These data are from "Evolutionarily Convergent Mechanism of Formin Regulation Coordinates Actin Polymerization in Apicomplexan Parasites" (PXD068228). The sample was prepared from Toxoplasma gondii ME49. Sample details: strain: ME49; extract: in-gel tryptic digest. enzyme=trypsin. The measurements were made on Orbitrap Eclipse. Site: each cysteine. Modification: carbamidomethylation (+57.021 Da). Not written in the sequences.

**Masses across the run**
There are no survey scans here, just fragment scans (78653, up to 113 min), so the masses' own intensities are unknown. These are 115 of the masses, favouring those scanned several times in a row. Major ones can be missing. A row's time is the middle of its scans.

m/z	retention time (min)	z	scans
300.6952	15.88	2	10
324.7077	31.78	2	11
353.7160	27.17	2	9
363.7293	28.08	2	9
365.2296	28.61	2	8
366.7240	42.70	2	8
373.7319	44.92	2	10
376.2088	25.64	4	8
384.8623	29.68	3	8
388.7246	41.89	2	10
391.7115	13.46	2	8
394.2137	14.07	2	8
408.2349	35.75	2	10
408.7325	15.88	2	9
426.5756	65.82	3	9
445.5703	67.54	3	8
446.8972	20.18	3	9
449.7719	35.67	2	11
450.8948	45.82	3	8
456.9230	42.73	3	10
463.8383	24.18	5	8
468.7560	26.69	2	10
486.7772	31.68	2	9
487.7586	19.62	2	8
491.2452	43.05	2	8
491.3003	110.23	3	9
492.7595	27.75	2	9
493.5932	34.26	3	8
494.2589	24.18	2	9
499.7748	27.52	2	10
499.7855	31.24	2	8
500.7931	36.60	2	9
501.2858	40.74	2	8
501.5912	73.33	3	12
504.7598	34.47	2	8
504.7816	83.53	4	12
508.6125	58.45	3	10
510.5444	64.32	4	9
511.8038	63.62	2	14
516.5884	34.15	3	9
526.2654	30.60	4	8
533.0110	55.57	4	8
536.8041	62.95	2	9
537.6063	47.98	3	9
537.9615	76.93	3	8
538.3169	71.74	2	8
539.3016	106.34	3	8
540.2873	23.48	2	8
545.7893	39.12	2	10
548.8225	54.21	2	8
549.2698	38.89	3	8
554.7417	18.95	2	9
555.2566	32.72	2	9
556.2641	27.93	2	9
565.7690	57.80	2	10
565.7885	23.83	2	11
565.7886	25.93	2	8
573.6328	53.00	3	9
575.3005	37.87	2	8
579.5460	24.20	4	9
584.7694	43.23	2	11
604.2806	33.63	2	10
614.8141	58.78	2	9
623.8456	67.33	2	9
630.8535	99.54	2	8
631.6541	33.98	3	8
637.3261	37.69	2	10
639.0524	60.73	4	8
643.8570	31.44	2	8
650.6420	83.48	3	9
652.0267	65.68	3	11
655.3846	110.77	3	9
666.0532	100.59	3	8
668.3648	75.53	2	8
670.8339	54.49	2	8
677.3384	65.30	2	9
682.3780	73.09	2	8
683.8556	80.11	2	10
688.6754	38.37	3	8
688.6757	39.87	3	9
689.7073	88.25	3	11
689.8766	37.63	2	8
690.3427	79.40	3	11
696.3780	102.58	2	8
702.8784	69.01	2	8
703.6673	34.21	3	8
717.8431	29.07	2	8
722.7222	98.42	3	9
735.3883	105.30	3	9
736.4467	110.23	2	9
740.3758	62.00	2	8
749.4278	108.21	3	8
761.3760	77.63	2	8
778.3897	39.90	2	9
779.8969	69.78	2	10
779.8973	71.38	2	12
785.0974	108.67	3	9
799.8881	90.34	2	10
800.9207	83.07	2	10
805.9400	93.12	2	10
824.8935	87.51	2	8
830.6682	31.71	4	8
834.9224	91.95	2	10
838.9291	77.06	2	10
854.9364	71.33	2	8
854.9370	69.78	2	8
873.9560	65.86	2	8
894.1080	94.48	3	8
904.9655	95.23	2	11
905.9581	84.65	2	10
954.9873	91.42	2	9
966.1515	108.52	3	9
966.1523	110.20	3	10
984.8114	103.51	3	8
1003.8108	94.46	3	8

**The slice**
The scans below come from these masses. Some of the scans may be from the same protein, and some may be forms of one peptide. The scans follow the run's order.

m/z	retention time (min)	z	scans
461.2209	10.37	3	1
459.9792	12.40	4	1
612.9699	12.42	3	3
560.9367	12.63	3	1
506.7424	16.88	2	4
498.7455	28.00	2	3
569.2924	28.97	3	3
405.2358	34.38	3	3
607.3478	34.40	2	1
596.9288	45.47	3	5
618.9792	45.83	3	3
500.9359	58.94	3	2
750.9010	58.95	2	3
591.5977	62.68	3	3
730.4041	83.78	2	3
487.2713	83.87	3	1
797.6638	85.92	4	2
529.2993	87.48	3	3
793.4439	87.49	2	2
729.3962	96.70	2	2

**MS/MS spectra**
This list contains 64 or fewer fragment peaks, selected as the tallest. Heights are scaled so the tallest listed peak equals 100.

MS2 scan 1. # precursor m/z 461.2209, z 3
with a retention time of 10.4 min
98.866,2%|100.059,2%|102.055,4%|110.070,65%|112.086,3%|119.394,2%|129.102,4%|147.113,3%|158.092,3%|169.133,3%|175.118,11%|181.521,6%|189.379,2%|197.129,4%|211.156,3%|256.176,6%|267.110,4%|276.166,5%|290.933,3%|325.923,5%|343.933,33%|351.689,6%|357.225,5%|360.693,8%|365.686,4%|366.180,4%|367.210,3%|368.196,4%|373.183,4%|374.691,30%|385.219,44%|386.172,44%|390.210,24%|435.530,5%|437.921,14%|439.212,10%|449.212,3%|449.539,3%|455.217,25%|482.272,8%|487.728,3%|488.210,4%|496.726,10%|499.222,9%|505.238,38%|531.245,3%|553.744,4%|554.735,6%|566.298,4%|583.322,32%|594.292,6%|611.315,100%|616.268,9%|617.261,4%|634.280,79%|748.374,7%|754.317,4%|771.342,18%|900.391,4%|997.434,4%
First choice: RVEPEHEDNTR [almost certain]
From: MAG1 (MAG1, S8F4K6)
Fragment ions: 175.118 y1, 276.166 y2, 390.210 y3, 505.238 y4, 634.280 y5, 771.342 y6, 386.172 y6^2, 997.434 y8, 499.222 y8^2, 256.176 b2, 385.219 b3, 482.272 b4, 611.315 b5, 748.374 b6, 374.691 b6^2, 439.212 b7^2, 496.726 b8^2, 553.744 b9^2, 158.092 y1-17, 373.183 y3-17, 488.210 y4-17, 616.268 y5-18, 754.317 y6-17, 554.735 y9-18^2, 367.210 b3-18, 368.196 b3-17, 594.292 b5-17, 365.686 b6-18^2, 366.180 b6-17^2, 357.225 a3, 583.322 a5, 455.217 parent-18^3, 267.110 int EH, 102.055 imm(E), 110.070 imm(H), 112.086 imm(R-17)

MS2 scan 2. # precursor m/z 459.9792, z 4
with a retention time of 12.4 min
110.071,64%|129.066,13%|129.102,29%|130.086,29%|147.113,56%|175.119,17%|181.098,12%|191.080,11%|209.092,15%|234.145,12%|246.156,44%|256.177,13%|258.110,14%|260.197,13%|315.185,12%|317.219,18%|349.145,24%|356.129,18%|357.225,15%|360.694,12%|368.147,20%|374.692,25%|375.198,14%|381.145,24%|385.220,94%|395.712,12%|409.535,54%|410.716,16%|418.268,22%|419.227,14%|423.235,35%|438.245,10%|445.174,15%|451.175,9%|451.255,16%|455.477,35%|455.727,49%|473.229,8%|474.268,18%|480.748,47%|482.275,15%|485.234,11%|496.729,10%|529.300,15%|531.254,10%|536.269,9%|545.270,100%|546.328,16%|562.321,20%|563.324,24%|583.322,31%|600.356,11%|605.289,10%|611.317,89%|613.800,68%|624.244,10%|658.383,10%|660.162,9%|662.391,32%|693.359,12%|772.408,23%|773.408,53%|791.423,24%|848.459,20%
Compared with scan 1, this peptide measures about 455.25 Da heavier. Recurring here: scan 1's b2, b3, b4, b5, b6^2, b8^2 and y1. Moved by the same mass, divided by the ion's charge: that scan's y6^2 to 613.800 (y10^2 here).
First choice: RVEPEHEDNTRVEAR [almost certain]
From: MAG1 (MAG1, S8F4K6)
Fragment ions: 175.119 y1, 246.156 y2, 375.198 y3, 474.268 y4, 423.235 y7^2, 480.748 y8^2, 545.270 y9^2, 613.800 y10^2, 409.535 y10^3, 256.177 b2, 385.220 b3, 482.275 b4, 611.317 b5, 374.692 b6^2, 496.729 b8^2, 531.254 b13^3, 536.269 y9-18^2, 605.289 y10-17^2, 357.225 a3, 583.322 a5, 455.477 parent-18^4, 455.727 parent-17^4, 110.071 imm(H)

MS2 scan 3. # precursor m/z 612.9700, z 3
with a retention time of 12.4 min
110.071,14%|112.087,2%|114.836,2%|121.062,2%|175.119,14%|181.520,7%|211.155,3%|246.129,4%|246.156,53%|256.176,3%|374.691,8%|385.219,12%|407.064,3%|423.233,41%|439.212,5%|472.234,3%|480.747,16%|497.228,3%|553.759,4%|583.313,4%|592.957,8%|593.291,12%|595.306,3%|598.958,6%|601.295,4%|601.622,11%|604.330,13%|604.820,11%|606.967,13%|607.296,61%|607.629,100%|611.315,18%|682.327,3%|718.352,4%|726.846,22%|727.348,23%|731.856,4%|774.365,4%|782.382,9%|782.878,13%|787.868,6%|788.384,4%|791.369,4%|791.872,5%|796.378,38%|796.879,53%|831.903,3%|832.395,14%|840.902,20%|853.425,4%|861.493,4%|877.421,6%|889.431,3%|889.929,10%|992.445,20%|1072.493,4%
The same neutral mass as scan 2, at another charge and at about the same time. Recurring here: scan 2's b2, b3, b5, b6^2, y1, y2, y7^2 and y8^2.
First choice: RVEPEHEDNTRVEAR [almost certain]
From: MAG1 (MAG1, S8F4K6)
Fragment ions: 175.119 y1, 246.156 y2, 423.233 y7^2, 480.747 y8^2, 726.846 y12^2, 791.369 y13^2, 840.902 y14^2, 256.176 b2, 385.219 b3, 611.315 b5, 374.691 b6^2, 877.421 b7, 439.212 b7^2, 992.445 b8, 682.327 b11^2, 731.856 b12^2, 796.378 b13^2, 831.903 b14^2, 472.234 y8-17^2, 832.395 y14-17^2, 787.868 b13-17^2, 606.967 parent-18^3, 607.296 parent-17^3, 110.071 imm(H), 112.087 imm(R-17), 607.629 parent-17^3 isotope, 727.348 y12^2 isotope, 791.872 y13^2 isotope, 796.879 b13^2 isotope

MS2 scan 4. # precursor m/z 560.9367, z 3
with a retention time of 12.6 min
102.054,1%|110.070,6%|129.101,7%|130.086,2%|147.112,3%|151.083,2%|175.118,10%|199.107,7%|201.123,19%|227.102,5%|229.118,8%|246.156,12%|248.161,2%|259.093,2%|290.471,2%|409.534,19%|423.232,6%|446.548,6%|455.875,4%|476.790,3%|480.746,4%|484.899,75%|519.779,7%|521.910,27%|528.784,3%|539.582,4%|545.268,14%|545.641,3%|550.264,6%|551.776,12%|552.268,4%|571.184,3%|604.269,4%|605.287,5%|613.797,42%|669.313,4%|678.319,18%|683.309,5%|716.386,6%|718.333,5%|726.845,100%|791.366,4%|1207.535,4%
Relative to scan 2, the neutral mass is about 156.10 Da lighter. Recurring here: scan 2's y1, y2, y7^2, y8^2, y9^2 and y10^2. Moved by the same mass: that scan's b3 to 229.118 (b2 here).
First choice: VEPEHEDNTRVEAR [almost certain]
From: MAG1 (MAG1, S8F4K6)
Fragment ions: 175.118 y1, 246.156 y2, 423.232 y7^2, 480.746 y8^2, 545.268 y9^2, 613.797 y10^2, 678.319 y11^2, 726.845 y12^2, 484.899 y12^3, 791.366 y13^2, 229.118 b2, 1207.535 b10, 604.269 b10^2, 605.287 y10-17^2, 669.313 y11-18^2, 201.123 a2, 199.107 int EP-28, 227.102 int EP, 102.054 imm(E), 110.070 imm(H)

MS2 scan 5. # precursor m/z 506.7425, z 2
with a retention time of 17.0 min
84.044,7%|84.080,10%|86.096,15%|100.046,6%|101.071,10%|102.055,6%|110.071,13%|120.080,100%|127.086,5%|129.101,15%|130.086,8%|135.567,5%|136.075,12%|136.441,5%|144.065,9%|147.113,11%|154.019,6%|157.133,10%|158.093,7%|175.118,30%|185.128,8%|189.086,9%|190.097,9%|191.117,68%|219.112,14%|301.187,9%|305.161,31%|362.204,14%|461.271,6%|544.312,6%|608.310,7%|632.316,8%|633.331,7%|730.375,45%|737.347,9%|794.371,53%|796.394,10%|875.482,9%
First choice: AFGEM[Oxidation]VSQK [almost certain]
From: MAG1 (MAG1, S8F4K6)
Fragment ions: 147.113 y1, 362.204 y3, 461.271 y4, 608.310 y5, 737.347 y6, 794.371 y7, 219.112 b2, 129.101 y1-18, 130.086 y1-17, 544.312 y5-64, 730.375 y7-64, 191.117 a2, 84.044 imm(E-18), 84.080 imm(K-17), 101.071 imm(Q), 102.055 imm(E), 120.080 imm(F)

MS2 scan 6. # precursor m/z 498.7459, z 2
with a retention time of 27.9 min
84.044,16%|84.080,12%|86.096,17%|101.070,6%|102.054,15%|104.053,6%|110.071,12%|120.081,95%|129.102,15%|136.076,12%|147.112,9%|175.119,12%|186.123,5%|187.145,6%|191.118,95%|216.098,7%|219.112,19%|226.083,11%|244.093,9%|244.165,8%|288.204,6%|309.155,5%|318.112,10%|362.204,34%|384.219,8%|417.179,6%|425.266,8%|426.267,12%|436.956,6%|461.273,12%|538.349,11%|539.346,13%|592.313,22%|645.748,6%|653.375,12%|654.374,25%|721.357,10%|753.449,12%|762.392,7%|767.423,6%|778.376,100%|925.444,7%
Relative to scan 5, this peptide measures about 15.99 Da lighter. Recurring here: that scan's b2, y1, y3 and y4. Shifted by that mass: scan 5's y5 to 592.313, y6 to 721.357, y7 to 778.376.
First choice: AFGEMVSQK [almost certain]
From: MAG1 (MAG1, S8F4K6)
Fragment ions: 147.112 y1, 362.204 y3, 461.273 y4, 592.313 y5, 721.357 y6, 778.376 y7, 925.444 y8, 219.112 b2, 129.102 y1-18, 191.118 a2, 216.098 int SQ, 318.112 int GEM, 417.179 int GEMV, 84.044 imm(E-18), 84.080 imm(K-17), 101.070 imm(Q), 102.054 imm(E), 104.053 imm(M), 120.081 imm(F)

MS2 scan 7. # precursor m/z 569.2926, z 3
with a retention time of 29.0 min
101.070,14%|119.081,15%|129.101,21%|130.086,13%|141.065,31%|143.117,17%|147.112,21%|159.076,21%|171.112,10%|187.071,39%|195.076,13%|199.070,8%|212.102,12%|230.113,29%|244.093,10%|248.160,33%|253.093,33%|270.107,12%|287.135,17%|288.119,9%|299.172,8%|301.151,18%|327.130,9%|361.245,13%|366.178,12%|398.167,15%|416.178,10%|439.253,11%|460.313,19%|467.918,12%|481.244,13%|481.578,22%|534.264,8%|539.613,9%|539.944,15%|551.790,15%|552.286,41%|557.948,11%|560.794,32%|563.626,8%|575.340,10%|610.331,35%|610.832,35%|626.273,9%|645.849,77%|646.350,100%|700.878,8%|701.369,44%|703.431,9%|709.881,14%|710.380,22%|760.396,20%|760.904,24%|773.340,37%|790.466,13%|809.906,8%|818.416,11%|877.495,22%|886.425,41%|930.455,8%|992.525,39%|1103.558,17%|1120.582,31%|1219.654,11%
First choice: ADTQAVQDSSKDVLTK [almost certain]
From: MAG1 (MAG1, S8F4K6)
Fragment ions: 147.112 y1, 248.160 y2, 361.245 y3, 460.313 y4, 575.340 y5, 703.431 y6, 790.466 y7, 877.495 y8, 439.253 y8^2, 992.525 y9, 1120.582 y10, 560.794 y10^2, 1219.654 y11, 610.331 y11^2, 645.849 y12^2, 709.881 y13^2, 760.396 y14^2, 187.071 b2, 288.119 b3, 416.178 b4, 129.101 y1-18, 130.086 y1-17, 1103.558 y10-17, 551.790 y10-18^2, 552.286 y10-17^2, 700.878 y13-18^2, 701.369 y13-17^2, 270.107 b3-18, 398.167 b4-18, 159.076 a2, 143.117 int AV-28, 171.112 int AV, 212.102 int TQ-18, 230.113 int TQ, 244.093 int QD, 299.172 int QAV, 301.151 int TQA, 101.070 imm(Q), 610.832 y11^2 isotope, 646.350 y12^2 isotope, 710.380 y13^2 isotope, 760.904 y14^2 isotope
Likely co-fragmented peptide: DHLFCQYR/2 at m/z 569.76, with 253.093 b2, 366.178 b3, 626.273 y4, 773.340 y5, 886.425 y6

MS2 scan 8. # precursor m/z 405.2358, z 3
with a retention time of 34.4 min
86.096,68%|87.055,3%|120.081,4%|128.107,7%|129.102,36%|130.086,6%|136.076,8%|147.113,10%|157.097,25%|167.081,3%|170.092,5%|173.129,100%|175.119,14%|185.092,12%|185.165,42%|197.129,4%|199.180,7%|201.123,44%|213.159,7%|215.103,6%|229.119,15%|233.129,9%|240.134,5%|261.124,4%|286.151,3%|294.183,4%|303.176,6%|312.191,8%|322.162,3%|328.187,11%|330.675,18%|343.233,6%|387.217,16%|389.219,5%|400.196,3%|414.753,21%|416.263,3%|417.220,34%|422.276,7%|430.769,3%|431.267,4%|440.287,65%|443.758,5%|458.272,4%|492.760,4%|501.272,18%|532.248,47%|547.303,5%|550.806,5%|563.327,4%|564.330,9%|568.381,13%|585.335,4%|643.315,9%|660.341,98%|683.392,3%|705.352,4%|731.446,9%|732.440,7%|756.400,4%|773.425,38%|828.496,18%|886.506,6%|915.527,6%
First choice: LVDLIKDNQR [almost certain]
From: MAG1 (MAG1, S8F4K6)
Fragment ions: 175.119 y1, 303.176 y2, 417.220 y3, 532.248 y4, 660.341 y5, 330.675 y5^2, 773.425 y6, 387.217 y6^2, 886.506 y7, 443.758 y7^2, 501.272 y8^2, 550.806 y9^2, 213.159 b2, 328.187 b3, 286.151 y2-17, 400.196 y3-17, 643.315 y5-17, 322.162 y5-17^2, 756.400 y6-17, 492.760 y8-17^2, 185.165 a2, 215.103 int VD, 229.119 int DL, 86.096 imm(L/I), 87.055 imm(N)
Likely co-fragmented peptide: SLPSPYKPPVK/3 at m/z 404.90, with 147.113 y1, 201.123 b2, 343.233 y3, 440.287 y4, 568.381 y5, 731.446 y6, 828.496 y7, 915.527 y8

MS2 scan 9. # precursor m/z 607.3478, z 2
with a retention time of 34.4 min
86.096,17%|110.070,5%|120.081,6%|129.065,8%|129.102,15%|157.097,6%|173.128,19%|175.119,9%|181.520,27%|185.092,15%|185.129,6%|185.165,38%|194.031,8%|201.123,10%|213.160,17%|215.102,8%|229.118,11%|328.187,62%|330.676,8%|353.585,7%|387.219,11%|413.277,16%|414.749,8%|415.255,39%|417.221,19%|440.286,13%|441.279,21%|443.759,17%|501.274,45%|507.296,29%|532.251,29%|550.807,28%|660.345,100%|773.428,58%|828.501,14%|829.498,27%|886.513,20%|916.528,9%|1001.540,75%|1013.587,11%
The same neutral mass as scan 8, in a different charge state and at about the same time. Shared peaks include that scan's y5, y5^2, y6, y6^2, y7, y7^2, y8^2 and y9^2.
First choice: LVDLIKDNQR [almost certain]
From: MAG1 (MAG1, S8F4K6)
Fragment ions: 175.119 y1, 417.221 y3, 532.251 y4, 660.345 y5, 330.676 y5^2, 773.428 y6, 387.219 y6^2, 886.513 y7, 443.759 y7^2, 1001.540 y8, 501.274 y8^2, 550.807 y9^2, 213.160 b2, 328.187 b3, 185.165 a2, 201.123 int DL-28, 215.102 int VD, 229.118 int DL, 86.096 imm(L/I)

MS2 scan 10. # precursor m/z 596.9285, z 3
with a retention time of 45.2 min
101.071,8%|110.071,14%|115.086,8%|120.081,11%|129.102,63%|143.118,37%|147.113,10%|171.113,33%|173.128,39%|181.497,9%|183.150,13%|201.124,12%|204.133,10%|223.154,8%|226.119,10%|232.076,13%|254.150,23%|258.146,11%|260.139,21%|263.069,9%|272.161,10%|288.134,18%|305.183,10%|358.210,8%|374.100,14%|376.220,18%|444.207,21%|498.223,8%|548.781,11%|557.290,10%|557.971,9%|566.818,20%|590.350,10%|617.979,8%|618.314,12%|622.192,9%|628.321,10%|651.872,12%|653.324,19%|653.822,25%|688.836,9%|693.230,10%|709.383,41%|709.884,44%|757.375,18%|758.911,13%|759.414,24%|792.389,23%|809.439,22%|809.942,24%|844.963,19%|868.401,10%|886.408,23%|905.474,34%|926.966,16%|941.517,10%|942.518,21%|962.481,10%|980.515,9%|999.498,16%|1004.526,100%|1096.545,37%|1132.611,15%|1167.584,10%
First choice: ACQDM[Oxidation]APIEEALCHK [almost certain]
From: MAG1 (MAG1, S8F4K6)
Fragment ions: 147.113 y1, 444.207 y3, 557.290 y4, 628.321 y5, 757.375 y6, 886.408 y7, 999.498 y8, 1096.545 y9, 548.781 y9^2, 1167.584 y10, 232.076 b2, 622.192 b5, 693.230 b6, 129.102 y1-18, 868.401 y7-18, 101.071 imm(Q), 110.071 imm(H)

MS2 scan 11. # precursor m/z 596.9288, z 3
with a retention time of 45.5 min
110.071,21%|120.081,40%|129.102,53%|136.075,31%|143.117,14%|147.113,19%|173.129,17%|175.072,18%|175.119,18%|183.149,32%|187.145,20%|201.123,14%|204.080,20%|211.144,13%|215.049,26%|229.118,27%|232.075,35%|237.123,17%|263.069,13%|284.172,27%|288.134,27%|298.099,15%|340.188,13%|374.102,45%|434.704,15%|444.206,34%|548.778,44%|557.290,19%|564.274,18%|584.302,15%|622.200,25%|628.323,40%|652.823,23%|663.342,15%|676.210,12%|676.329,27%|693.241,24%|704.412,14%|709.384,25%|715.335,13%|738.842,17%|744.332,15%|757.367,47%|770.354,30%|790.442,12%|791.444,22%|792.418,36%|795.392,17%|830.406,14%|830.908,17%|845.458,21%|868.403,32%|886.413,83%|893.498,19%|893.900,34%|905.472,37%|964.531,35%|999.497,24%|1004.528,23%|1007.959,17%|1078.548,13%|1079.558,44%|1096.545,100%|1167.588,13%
Same precursor as scan 10 and at about the same time. The peaks in common include scan 10's y4, y5, y6, y7, y8, y9, y9^2 and y10.
First choice: ACQDM[Oxidation]APIEEALCHK [almost certain]
From: MAG1 (MAG1, S8F4K6)
Fragment ions: 147.113 y1, 284.172 y2, 444.206 y3, 557.290 y4, 628.323 y5, 757.367 y6, 886.413 y7, 999.497 y8, 1096.545 y9, 548.778 y9^2, 1167.588 y10, 584.302 y10^2, 715.335 y12^2, 232.075 b2, 622.200 b5, 693.241 b6, 129.102 y1-18, 868.403 y7-18, 434.704 y7-18^2, 1078.548 y9-18, 770.354 y13-18^2, 676.210 b6-17, 204.080 a2, 183.149 int PI-28, 211.144 int PI, 263.069 int DM[Oxidation], 298.099 int CH, 340.188 int PIE, 110.071 imm(H)

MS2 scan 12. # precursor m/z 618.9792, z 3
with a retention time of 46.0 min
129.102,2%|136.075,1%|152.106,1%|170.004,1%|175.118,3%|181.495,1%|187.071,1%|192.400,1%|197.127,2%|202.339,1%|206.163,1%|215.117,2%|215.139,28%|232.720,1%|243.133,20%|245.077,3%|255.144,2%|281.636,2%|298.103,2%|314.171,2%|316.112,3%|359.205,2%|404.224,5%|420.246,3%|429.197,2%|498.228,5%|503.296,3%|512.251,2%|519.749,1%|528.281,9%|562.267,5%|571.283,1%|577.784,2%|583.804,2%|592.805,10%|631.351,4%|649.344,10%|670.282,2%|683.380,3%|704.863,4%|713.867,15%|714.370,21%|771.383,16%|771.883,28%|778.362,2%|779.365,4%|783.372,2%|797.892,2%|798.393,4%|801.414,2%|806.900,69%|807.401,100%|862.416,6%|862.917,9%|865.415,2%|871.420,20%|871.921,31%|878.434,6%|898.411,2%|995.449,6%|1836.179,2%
First choice: LEADELESERGPAVSPR [almost certain]
From: MAG1 (MAG1, S8F4K6)
Fragment ions: 175.118 y1, 359.205 y3, 683.380 y7, 420.246 y8^2, 528.281 y10^2, 592.805 y11^2, 649.344 y12^2, 713.867 y13^2, 771.383 y14^2, 806.900 y15^2, 871.420 y16^2, 243.133 b2, 314.171 b3, 429.197 b4, 255.144 y2-17, 583.804 y11-18^2, 704.863 y13-18^2, 797.892 y15-18^2, 798.393 y15-17^2, 862.416 y16-18^2, 862.917 y16-17^2, 783.372 b15-18^2, 215.139 a2, 187.071 int AD, 245.077 int DE, 298.103 int EAD-18, 316.112 int EAD, 714.370 y13^2 isotope, 771.883 y14^2 isotope, 807.401 y15^2 isotope, 871.921 y16^2 isotope

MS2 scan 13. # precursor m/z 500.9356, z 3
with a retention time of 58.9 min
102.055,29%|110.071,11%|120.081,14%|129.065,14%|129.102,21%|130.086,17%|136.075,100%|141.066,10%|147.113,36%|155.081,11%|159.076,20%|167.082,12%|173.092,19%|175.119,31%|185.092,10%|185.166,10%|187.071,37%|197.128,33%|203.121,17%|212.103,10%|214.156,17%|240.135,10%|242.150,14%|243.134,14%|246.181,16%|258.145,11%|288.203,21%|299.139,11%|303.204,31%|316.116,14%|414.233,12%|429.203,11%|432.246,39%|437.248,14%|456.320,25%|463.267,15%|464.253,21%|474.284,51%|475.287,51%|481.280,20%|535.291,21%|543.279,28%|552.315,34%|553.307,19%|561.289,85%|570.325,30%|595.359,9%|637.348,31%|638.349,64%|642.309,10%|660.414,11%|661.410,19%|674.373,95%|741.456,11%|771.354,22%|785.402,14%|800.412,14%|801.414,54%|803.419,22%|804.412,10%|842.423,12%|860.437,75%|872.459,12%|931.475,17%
First choice: QLVGTAAGEIEEGVK [almost certain]
From: MAG1 (MAG1, S8F4K6)
Fragment ions: 147.113 y1, 246.181 y2, 303.204 y3, 432.246 y4, 561.289 y5, 674.373 y6, 803.419 y7, 860.437 y8, 931.475 y9, 242.150 b2, 570.325 b6, 129.102 y1-18, 130.086 y1-17, 414.233 y4-18, 543.279 y5-18, 785.402 y7-18, 842.423 y8-18, 481.280 b5-18, 552.315 b6-18, 214.156 a2, 240.135 int VGT-18, 258.145 int VGT, 316.116 int EEG, 102.055 imm(E)

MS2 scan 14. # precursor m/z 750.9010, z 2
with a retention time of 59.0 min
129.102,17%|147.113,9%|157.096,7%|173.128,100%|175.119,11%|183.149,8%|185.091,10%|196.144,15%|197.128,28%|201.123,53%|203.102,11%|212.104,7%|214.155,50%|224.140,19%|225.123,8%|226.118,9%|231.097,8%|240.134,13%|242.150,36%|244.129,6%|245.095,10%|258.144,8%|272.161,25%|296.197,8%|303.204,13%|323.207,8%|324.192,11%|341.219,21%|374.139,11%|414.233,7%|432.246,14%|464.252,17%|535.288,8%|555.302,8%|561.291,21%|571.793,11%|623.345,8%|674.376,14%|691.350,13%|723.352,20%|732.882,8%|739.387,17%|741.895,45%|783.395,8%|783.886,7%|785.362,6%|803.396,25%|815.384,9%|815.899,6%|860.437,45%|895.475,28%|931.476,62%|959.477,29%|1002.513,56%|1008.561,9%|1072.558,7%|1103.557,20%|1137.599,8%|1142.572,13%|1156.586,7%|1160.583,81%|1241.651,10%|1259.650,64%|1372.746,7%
Same neutral mass as scan 13, at another charge and at about the same time. The peaks in common include scan 13's b2, y1, y3, y4, y5, y6, y8 and y9.
First choice: QLVGTAAGEIEEGVK [almost certain]
From: MAG1 (MAG1, S8F4K6)
Fragment ions: 147.113 y1, 303.204 y3, 432.246 y4, 561.291 y5, 674.376 y6, 860.437 y8, 931.476 y9, 1002.513 y10, 1103.557 y11, 1160.583 y12, 1259.650 y13, 1372.746 y14, 242.150 b2, 341.219 b3, 129.102 y1-18, 414.233 y4-18, 1142.572 y12-18, 571.793 y12-18^2, 1241.651 y13-18, 224.140 b2-18, 225.123 b2-17, 323.207 b3-18, 324.192 b3-17, 214.155 a2, 741.895 parent-18^2, 157.096 int VG, 226.118 int TAA-18, 240.134 int VGT-18, 244.129 int TAA, 258.144 int VGT
Likely co-fragmented peptide: SLAATEGASDEKPIPSPM[Oxidation]ELGVTM[Oxidation]SHGVR/4 at m/z 750.62, with 175.119 y1, 201.123 b2, 272.161 b3, 555.302 y5, 959.477 y9, 1072.558 y10

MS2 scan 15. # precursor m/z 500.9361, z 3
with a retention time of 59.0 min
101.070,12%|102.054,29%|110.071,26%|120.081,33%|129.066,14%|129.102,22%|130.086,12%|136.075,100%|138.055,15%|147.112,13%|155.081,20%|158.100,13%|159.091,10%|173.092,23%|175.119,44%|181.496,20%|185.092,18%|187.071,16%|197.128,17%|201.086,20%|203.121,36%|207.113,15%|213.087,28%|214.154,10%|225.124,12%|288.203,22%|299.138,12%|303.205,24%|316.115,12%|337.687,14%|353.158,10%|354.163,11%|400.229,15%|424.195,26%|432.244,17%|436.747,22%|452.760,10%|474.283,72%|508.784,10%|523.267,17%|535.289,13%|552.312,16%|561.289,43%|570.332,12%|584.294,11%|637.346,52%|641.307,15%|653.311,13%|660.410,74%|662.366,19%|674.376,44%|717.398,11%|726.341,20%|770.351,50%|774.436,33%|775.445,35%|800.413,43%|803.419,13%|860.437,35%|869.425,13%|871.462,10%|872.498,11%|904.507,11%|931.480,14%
Same neutral mass as scan 14, in a different charge state and at about the same time. The peaks in common include scan 14's y1, y3, y4, y5, y6, y8 and y9.
First choice: QLVGTAAGEIEEGVK [almost certain]
From: MAG1 (MAG1, S8F4K6)
Fragment ions: 147.112 y1, 303.205 y3, 432.244 y4, 561.289 y5, 674.376 y6, 337.687 y6^2, 803.419 y7, 860.437 y8, 931.480 y9, 570.332 b6, 129.102 y1-18, 130.086 y1-17, 225.124 b2-17, 552.312 b6-18, 101.070 a1, 214.154 a2, 102.054 imm(E)

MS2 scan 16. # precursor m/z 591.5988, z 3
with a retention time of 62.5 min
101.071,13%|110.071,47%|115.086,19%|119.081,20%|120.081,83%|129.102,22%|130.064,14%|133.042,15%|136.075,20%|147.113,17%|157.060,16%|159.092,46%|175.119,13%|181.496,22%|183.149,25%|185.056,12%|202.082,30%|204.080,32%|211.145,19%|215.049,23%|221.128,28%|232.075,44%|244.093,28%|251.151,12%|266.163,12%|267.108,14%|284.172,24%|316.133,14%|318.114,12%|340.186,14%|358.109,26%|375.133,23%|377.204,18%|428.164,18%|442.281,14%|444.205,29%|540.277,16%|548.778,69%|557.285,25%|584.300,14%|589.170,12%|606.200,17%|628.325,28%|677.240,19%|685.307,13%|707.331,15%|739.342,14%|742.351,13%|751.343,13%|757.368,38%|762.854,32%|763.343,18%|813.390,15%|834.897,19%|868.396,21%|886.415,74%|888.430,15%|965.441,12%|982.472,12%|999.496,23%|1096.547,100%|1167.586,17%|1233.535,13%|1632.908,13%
Against scan 10, the neutral mass is about 15.99 Da lighter. Recurring here: scan 10's y4, y5, y6, y7, y8, y9, y9^2 and y10. Shifted by that mass: scan 10's b5 to 606.200, b6 to 677.240.
First choice: ACQDMAPIEEALCHK [almost certain]
From: MAG1 (MAG1, S8F4K6)
Fragment ions: 147.113 y1, 284.172 y2, 444.205 y3, 557.285 y4, 628.325 y5, 757.368 y6, 886.415 y7, 999.496 y8, 1096.547 y9, 548.778 y9^2, 1167.586 y10, 584.300 y10^2, 707.331 y12^2, 232.075 b2, 606.200 b5, 677.240 b6, 129.102 y1-18, 266.163 y2-18, 868.396 y7-18, 982.472 y8-17, 762.854 y13-17^2, 589.170 b5-17, 204.080 a2, 183.149 int PI-28, 211.145 int PI, 244.093 int QD, 318.114 int DMA, 340.186 int PIE, 375.133 int QDM, 101.071 imm(Q), 110.071 imm(H), 133.042 imm(C(cam))

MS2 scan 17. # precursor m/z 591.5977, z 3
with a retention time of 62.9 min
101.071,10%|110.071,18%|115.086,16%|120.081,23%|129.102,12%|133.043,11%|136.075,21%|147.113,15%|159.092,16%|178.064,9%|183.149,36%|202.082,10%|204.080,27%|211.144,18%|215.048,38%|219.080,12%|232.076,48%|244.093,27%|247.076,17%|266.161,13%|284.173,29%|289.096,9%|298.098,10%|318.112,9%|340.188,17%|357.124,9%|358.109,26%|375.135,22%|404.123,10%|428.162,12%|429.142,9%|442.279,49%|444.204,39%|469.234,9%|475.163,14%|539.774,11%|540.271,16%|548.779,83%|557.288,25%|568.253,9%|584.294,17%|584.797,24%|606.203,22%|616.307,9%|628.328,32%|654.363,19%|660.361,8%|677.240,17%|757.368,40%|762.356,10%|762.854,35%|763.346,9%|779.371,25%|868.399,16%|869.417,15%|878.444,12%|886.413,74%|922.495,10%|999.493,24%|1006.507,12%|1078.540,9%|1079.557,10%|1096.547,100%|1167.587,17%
The same precursor as scan 16 and at about the same time. Shared peaks include that scan's y5, y6, y7, y8, y9, y9^2, y10 and y10^2.
First choice: ACQDMAPIEEALCHK [almost certain]
From: MAG1 (MAG1, S8F4K6)
Fragment ions: 147.113 y1, 284.173 y2, 444.204 y3, 557.288 y4, 628.328 y5, 757.368 y6, 886.413 y7, 999.493 y8, 1096.547 y9, 548.779 y9^2, 1167.587 y10, 584.294 y10^2, 232.076 b2, 475.163 b4, 606.203 b5, 677.240 b6, 129.102 y1-18, 266.161 y2-18, 868.399 y7-18, 1078.540 y9-18, 539.774 y9-18^2, 762.356 y13-18^2, 762.854 y13-17^2, 204.080 a2, 183.149 int PI-28, 211.144 int PI, 219.080 int DM-28, 244.093 int QD, 247.076 int DM, 289.096 int CQ, 298.098 int CH, 318.112 int DMA, 340.188 int PIE, 375.135 int QDM, 404.123 int CQD, 469.234 int PIEE, 540.271 int PIEEA, 101.071 imm(Q), 110.071 imm(H), 133.043 imm(C(cam)), 584.797 y10^2 isotope

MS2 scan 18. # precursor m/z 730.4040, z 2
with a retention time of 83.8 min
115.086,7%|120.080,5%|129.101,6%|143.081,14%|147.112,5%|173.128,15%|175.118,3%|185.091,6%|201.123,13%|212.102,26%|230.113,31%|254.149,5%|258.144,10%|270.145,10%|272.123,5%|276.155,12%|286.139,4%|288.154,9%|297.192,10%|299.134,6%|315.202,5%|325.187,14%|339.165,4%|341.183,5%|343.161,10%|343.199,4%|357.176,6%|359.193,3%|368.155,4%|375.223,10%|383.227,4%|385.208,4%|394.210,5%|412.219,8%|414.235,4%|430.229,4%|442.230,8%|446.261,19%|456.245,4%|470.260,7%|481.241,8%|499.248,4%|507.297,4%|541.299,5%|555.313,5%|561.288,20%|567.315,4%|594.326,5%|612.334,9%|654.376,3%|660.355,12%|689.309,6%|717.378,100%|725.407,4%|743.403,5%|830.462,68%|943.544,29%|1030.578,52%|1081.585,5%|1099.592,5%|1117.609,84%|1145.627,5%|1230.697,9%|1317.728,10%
First choice: AASLSSLLGVDAVEK [almost certain]
From: MAG1 (MAG1, S8F4K6)
Fragment ions: 147.112 y1, 276.155 y2, 375.223 y3, 446.261 y4, 561.288 y5, 660.355 y6, 717.378 y7, 359.193 y7^2, 830.462 y8, 943.544 y9, 1030.578 y10, 1117.609 y11, 1230.697 y12, 1317.728 y13, 143.081 b2, 230.113 b3, 343.199 b4, 430.229 b5, 129.101 y1-18, 258.144 y2-18, 1099.592 y11-18, 212.102 b3-18, 325.187 b4-18, 412.219 b5-18, 499.248 b6-18, 612.334 b7-18, 115.086 a2, 315.202 a4, 173.128 int SL-28, 201.123 int SL, 270.145 int SLS-18, 272.123 int GVD, 286.139 int VDA, 288.154 int SLS, 343.161 int GVDA, 385.208 int LGVD

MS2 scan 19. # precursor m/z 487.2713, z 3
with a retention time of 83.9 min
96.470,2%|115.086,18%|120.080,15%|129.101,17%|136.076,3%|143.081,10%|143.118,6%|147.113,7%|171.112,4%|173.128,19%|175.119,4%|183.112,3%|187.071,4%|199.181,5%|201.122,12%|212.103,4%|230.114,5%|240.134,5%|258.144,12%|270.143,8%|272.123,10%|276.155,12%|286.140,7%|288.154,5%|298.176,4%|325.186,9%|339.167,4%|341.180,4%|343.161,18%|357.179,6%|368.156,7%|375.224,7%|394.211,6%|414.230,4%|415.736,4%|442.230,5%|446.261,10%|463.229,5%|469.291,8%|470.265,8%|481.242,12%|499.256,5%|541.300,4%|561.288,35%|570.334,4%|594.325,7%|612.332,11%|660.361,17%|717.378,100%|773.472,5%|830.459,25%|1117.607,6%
Same neutral mass as scan 18, in a different charge state and at about the same time. Recurring here: that scan's y2, y3, y4, y5, y6, y7, y8 and y11.
First choice: AASLSSLLGVDAVEK [almost certain]
From: MAG1 (MAG1, S8F4K6)
Fragment ions: 147.113 y1, 276.155 y2, 375.224 y3, 446.261 y4, 561.288 y5, 660.361 y6, 717.378 y7, 830.459 y8, 415.736 y8^2, 1117.607 y11, 143.081 b2, 230.114 b3, 129.101 y1-18, 258.144 y2-18, 212.103 b3-18, 325.186 b4-18, 499.256 b6-18, 612.332 b7-18, 115.086 a2, 143.118 int LG-28, 171.112 int LG, 173.128 int SL-28, 183.112 int SL-18, 187.071 int DA, 201.122 int SL, 270.143 int SLS-18, 272.123 int GVD, 286.140 int VDA, 288.154 int SLS, 343.161 int GVDA

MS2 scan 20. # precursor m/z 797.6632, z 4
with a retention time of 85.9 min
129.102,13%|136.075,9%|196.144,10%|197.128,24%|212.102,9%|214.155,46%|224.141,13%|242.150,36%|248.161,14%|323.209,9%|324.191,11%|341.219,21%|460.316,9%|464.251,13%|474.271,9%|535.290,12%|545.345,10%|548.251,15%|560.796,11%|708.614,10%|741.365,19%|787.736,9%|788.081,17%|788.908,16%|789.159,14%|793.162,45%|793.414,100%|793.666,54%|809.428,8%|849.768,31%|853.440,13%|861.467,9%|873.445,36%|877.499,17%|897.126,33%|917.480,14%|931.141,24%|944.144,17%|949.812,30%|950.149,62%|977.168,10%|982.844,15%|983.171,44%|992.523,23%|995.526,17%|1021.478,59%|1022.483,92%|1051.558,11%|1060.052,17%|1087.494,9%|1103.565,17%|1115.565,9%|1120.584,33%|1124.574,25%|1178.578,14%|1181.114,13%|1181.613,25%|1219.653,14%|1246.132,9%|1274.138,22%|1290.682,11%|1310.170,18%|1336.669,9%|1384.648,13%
Relative to scan 7, the neutral mass is about 1481.77 Da heavier. Recurring here: scan 7's y2, y4, y8, y9, y10, y10^2 and y11.
First choice: QLVGTAAGEIEEGVKADTQAVQDSSKDVLTK [almost certain]
From: MAG1 (MAG1, S8F4K6)
Fragment ions: 248.161 y2, 460.316 y4, 877.499 y8, 992.523 y9, 1120.584 y10, 560.796 y10^2, 1219.653 y11, 1290.682 y12, 853.440 y16^2, 917.480 y17^2, 995.526 y19^2, 1060.052 y20^2, 1124.574 y21^2, 1181.114 y22^2, 787.736 y22^3, 1274.138 y24^2, 849.768 y24^3, 873.445 y25^3, 897.126 y26^3, 949.812 y28^3, 982.844 y29^3, 242.150 b2, 341.219 b3, 129.102 y1-18, 1103.565 y10-17, 1115.565 y21-18^2, 224.141 b2-18, 323.209 b3-18, 324.191 b3-17, 1336.669 b14-18, 214.155 a2, 793.162 parent-18^4, 793.414 parent-17^4, 793.666 parent-17^4 isotope, 950.149 y28^3 isotope, 983.171 y29^3 isotope, 1181.613 y22^2 isotope

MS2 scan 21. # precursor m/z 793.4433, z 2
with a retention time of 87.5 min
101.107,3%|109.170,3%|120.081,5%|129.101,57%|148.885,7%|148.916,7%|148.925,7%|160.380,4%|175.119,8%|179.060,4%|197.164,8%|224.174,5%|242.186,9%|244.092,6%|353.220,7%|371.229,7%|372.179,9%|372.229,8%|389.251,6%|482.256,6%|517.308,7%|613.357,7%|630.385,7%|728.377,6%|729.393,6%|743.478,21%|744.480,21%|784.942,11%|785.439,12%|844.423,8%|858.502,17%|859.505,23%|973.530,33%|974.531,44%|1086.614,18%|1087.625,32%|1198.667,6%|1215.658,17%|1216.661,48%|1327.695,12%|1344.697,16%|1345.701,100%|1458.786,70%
First choice: KLEEIDDLLQLTR [almost certain]
From: MAG1 (MAG1, S8F4K6)
Fragment ions: 175.119 y1, 389.251 y3, 517.308 y4, 743.478 y6, 858.502 y7, 973.530 y8, 1086.614 y9, 1215.658 y10, 1344.697 y11, 729.393 y12^2, 242.186 b2, 371.229 b3, 613.357 b5, 728.377 b6, 224.174 b2-18, 353.220 b3-18, 482.256 b4-18, 101.107 a1, 372.179 int LEE

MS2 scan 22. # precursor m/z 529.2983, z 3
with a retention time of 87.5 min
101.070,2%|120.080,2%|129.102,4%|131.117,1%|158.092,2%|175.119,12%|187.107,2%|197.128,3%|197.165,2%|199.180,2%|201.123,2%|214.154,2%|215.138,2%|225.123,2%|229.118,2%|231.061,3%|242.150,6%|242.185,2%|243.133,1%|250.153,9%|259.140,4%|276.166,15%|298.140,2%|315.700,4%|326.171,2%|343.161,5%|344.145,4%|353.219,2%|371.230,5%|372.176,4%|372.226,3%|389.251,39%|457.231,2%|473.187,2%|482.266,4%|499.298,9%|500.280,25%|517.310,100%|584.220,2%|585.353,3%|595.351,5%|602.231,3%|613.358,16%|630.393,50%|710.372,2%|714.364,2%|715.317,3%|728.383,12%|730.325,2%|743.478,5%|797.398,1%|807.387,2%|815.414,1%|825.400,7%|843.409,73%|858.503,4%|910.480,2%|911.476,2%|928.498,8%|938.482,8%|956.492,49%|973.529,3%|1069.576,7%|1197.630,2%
Same neutral mass as scan 21, in a different charge state and at about the same time. Recurring here: that scan's b5, b6, y1, y3, y4, y6, y7 and y8.
First choice: KLEEIDDLLQLTR [almost certain]
From: MAG1 (MAG1, S8F4K6)
Fragment ions: 175.119 y1, 276.166 y2, 389.251 y3, 517.310 y4, 630.393 y5, 315.700 y5^2, 743.478 y6, 858.503 y7, 973.529 y8, 242.185 b2, 371.230 b3, 613.358 b5, 728.383 b6, 843.409 b7, 956.492 b8, 1069.576 b9, 1197.630 b10, 158.092 y1-17, 259.140 y2-17, 372.226 y3-17, 499.298 y4-18, 250.153 y4-18^2, 353.219 b3-18, 595.351 b5-18, 710.372 b6-18, 825.400 b7-18, 938.482 b8-18, 815.414 a7, 928.498 a8, 197.128 int LT-18, 201.123 int ID-28, 214.154 int LQ-28, 215.138 int LT, 225.123 int LE-18, 229.118 int ID, 231.061 int DD, 242.150 int LQ, 243.133 int LE, 344.145 int IDD, 372.176 int LEE, 457.231 int IDDL, 473.187 int EIDD, 101.070 imm(Q)

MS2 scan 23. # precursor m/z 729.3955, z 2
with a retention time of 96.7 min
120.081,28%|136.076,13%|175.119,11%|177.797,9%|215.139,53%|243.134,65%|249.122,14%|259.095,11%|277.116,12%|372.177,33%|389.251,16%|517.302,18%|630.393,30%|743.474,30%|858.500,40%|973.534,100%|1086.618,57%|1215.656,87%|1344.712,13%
Against scan 21, this peptide measures about 128.10 Da lighter. Shared peaks include scan 21's y3, y4, y6, y7, y8, y9, y10 and y11. Shifted by that mass: that scan's b3 to 243.134 (b2 here).
First choice: LEEIDDLLQLTR [almost certain]
From: MAG1 (MAG1, S8F4K6)
Fragment ions: 175.119 y1, 389.251 y3, 517.302 y4, 630.393 y5, 743.474 y6, 858.500 y7, 973.534 y8, 1086.618 y9, 1215.656 y10, 1344.712 y11, 243.134 b2, 372.177 b3, 215.139 a2

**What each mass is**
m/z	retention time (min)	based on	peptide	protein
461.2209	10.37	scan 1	RVEPEHEDNTR	MAG1
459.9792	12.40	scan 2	RVEPEHEDNTRVEAR	MAG1
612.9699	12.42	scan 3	RVEPEHEDNTRVEAR	MAG1
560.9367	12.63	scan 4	VEPEHEDNTRVEAR	MAG1
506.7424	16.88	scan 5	AFGEM[Oxidation]VSQK	MAG1
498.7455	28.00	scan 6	AFGEMVSQK	MAG1
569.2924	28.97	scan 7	ADTQAVQDSSKDVLTK	MAG1
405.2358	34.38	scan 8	LVDLIKDNQR	MAG1
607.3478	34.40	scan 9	LVDLIKDNQR	MAG1
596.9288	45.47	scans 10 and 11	ACQDM[Oxidation]APIEEALCHK	MAG1
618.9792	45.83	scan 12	LEADELESERGPAVSPR	MAG1
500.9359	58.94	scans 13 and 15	QLVGTAAGEIEEGVK	MAG1
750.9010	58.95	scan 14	QLVGTAAGEIEEGVK	MAG1
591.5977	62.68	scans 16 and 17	ACQDMAPIEEALCHK	MAG1
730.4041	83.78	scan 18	AASLSSLLGVDAVEK	MAG1
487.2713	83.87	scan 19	AASLSSLLGVDAVEK	MAG1
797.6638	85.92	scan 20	QLVGTAAGEIEEGVKADTQAVQDSSKDVLTK	MAG1
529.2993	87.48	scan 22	KLEEIDDLLQLTR	MAG1
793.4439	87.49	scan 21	KLEEIDDLLQLTR	MAG1
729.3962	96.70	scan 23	LEEIDDLLQLTR	MAG1

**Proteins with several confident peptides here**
- Scans 1, 2, 3, 4, 5, 6, 7, 8, 9, 10, 11, 12, 13, 14, 15, 16, 17, 18, 19, 20, 21, 22 and 23: 13 peptides of MAG1 (MAG1, S8F4K6). These scans cover residues 231-247, 250-259, 273-285, 296-310, 313-321, 329-343, 347-361 and 378-408 of its 452 residues.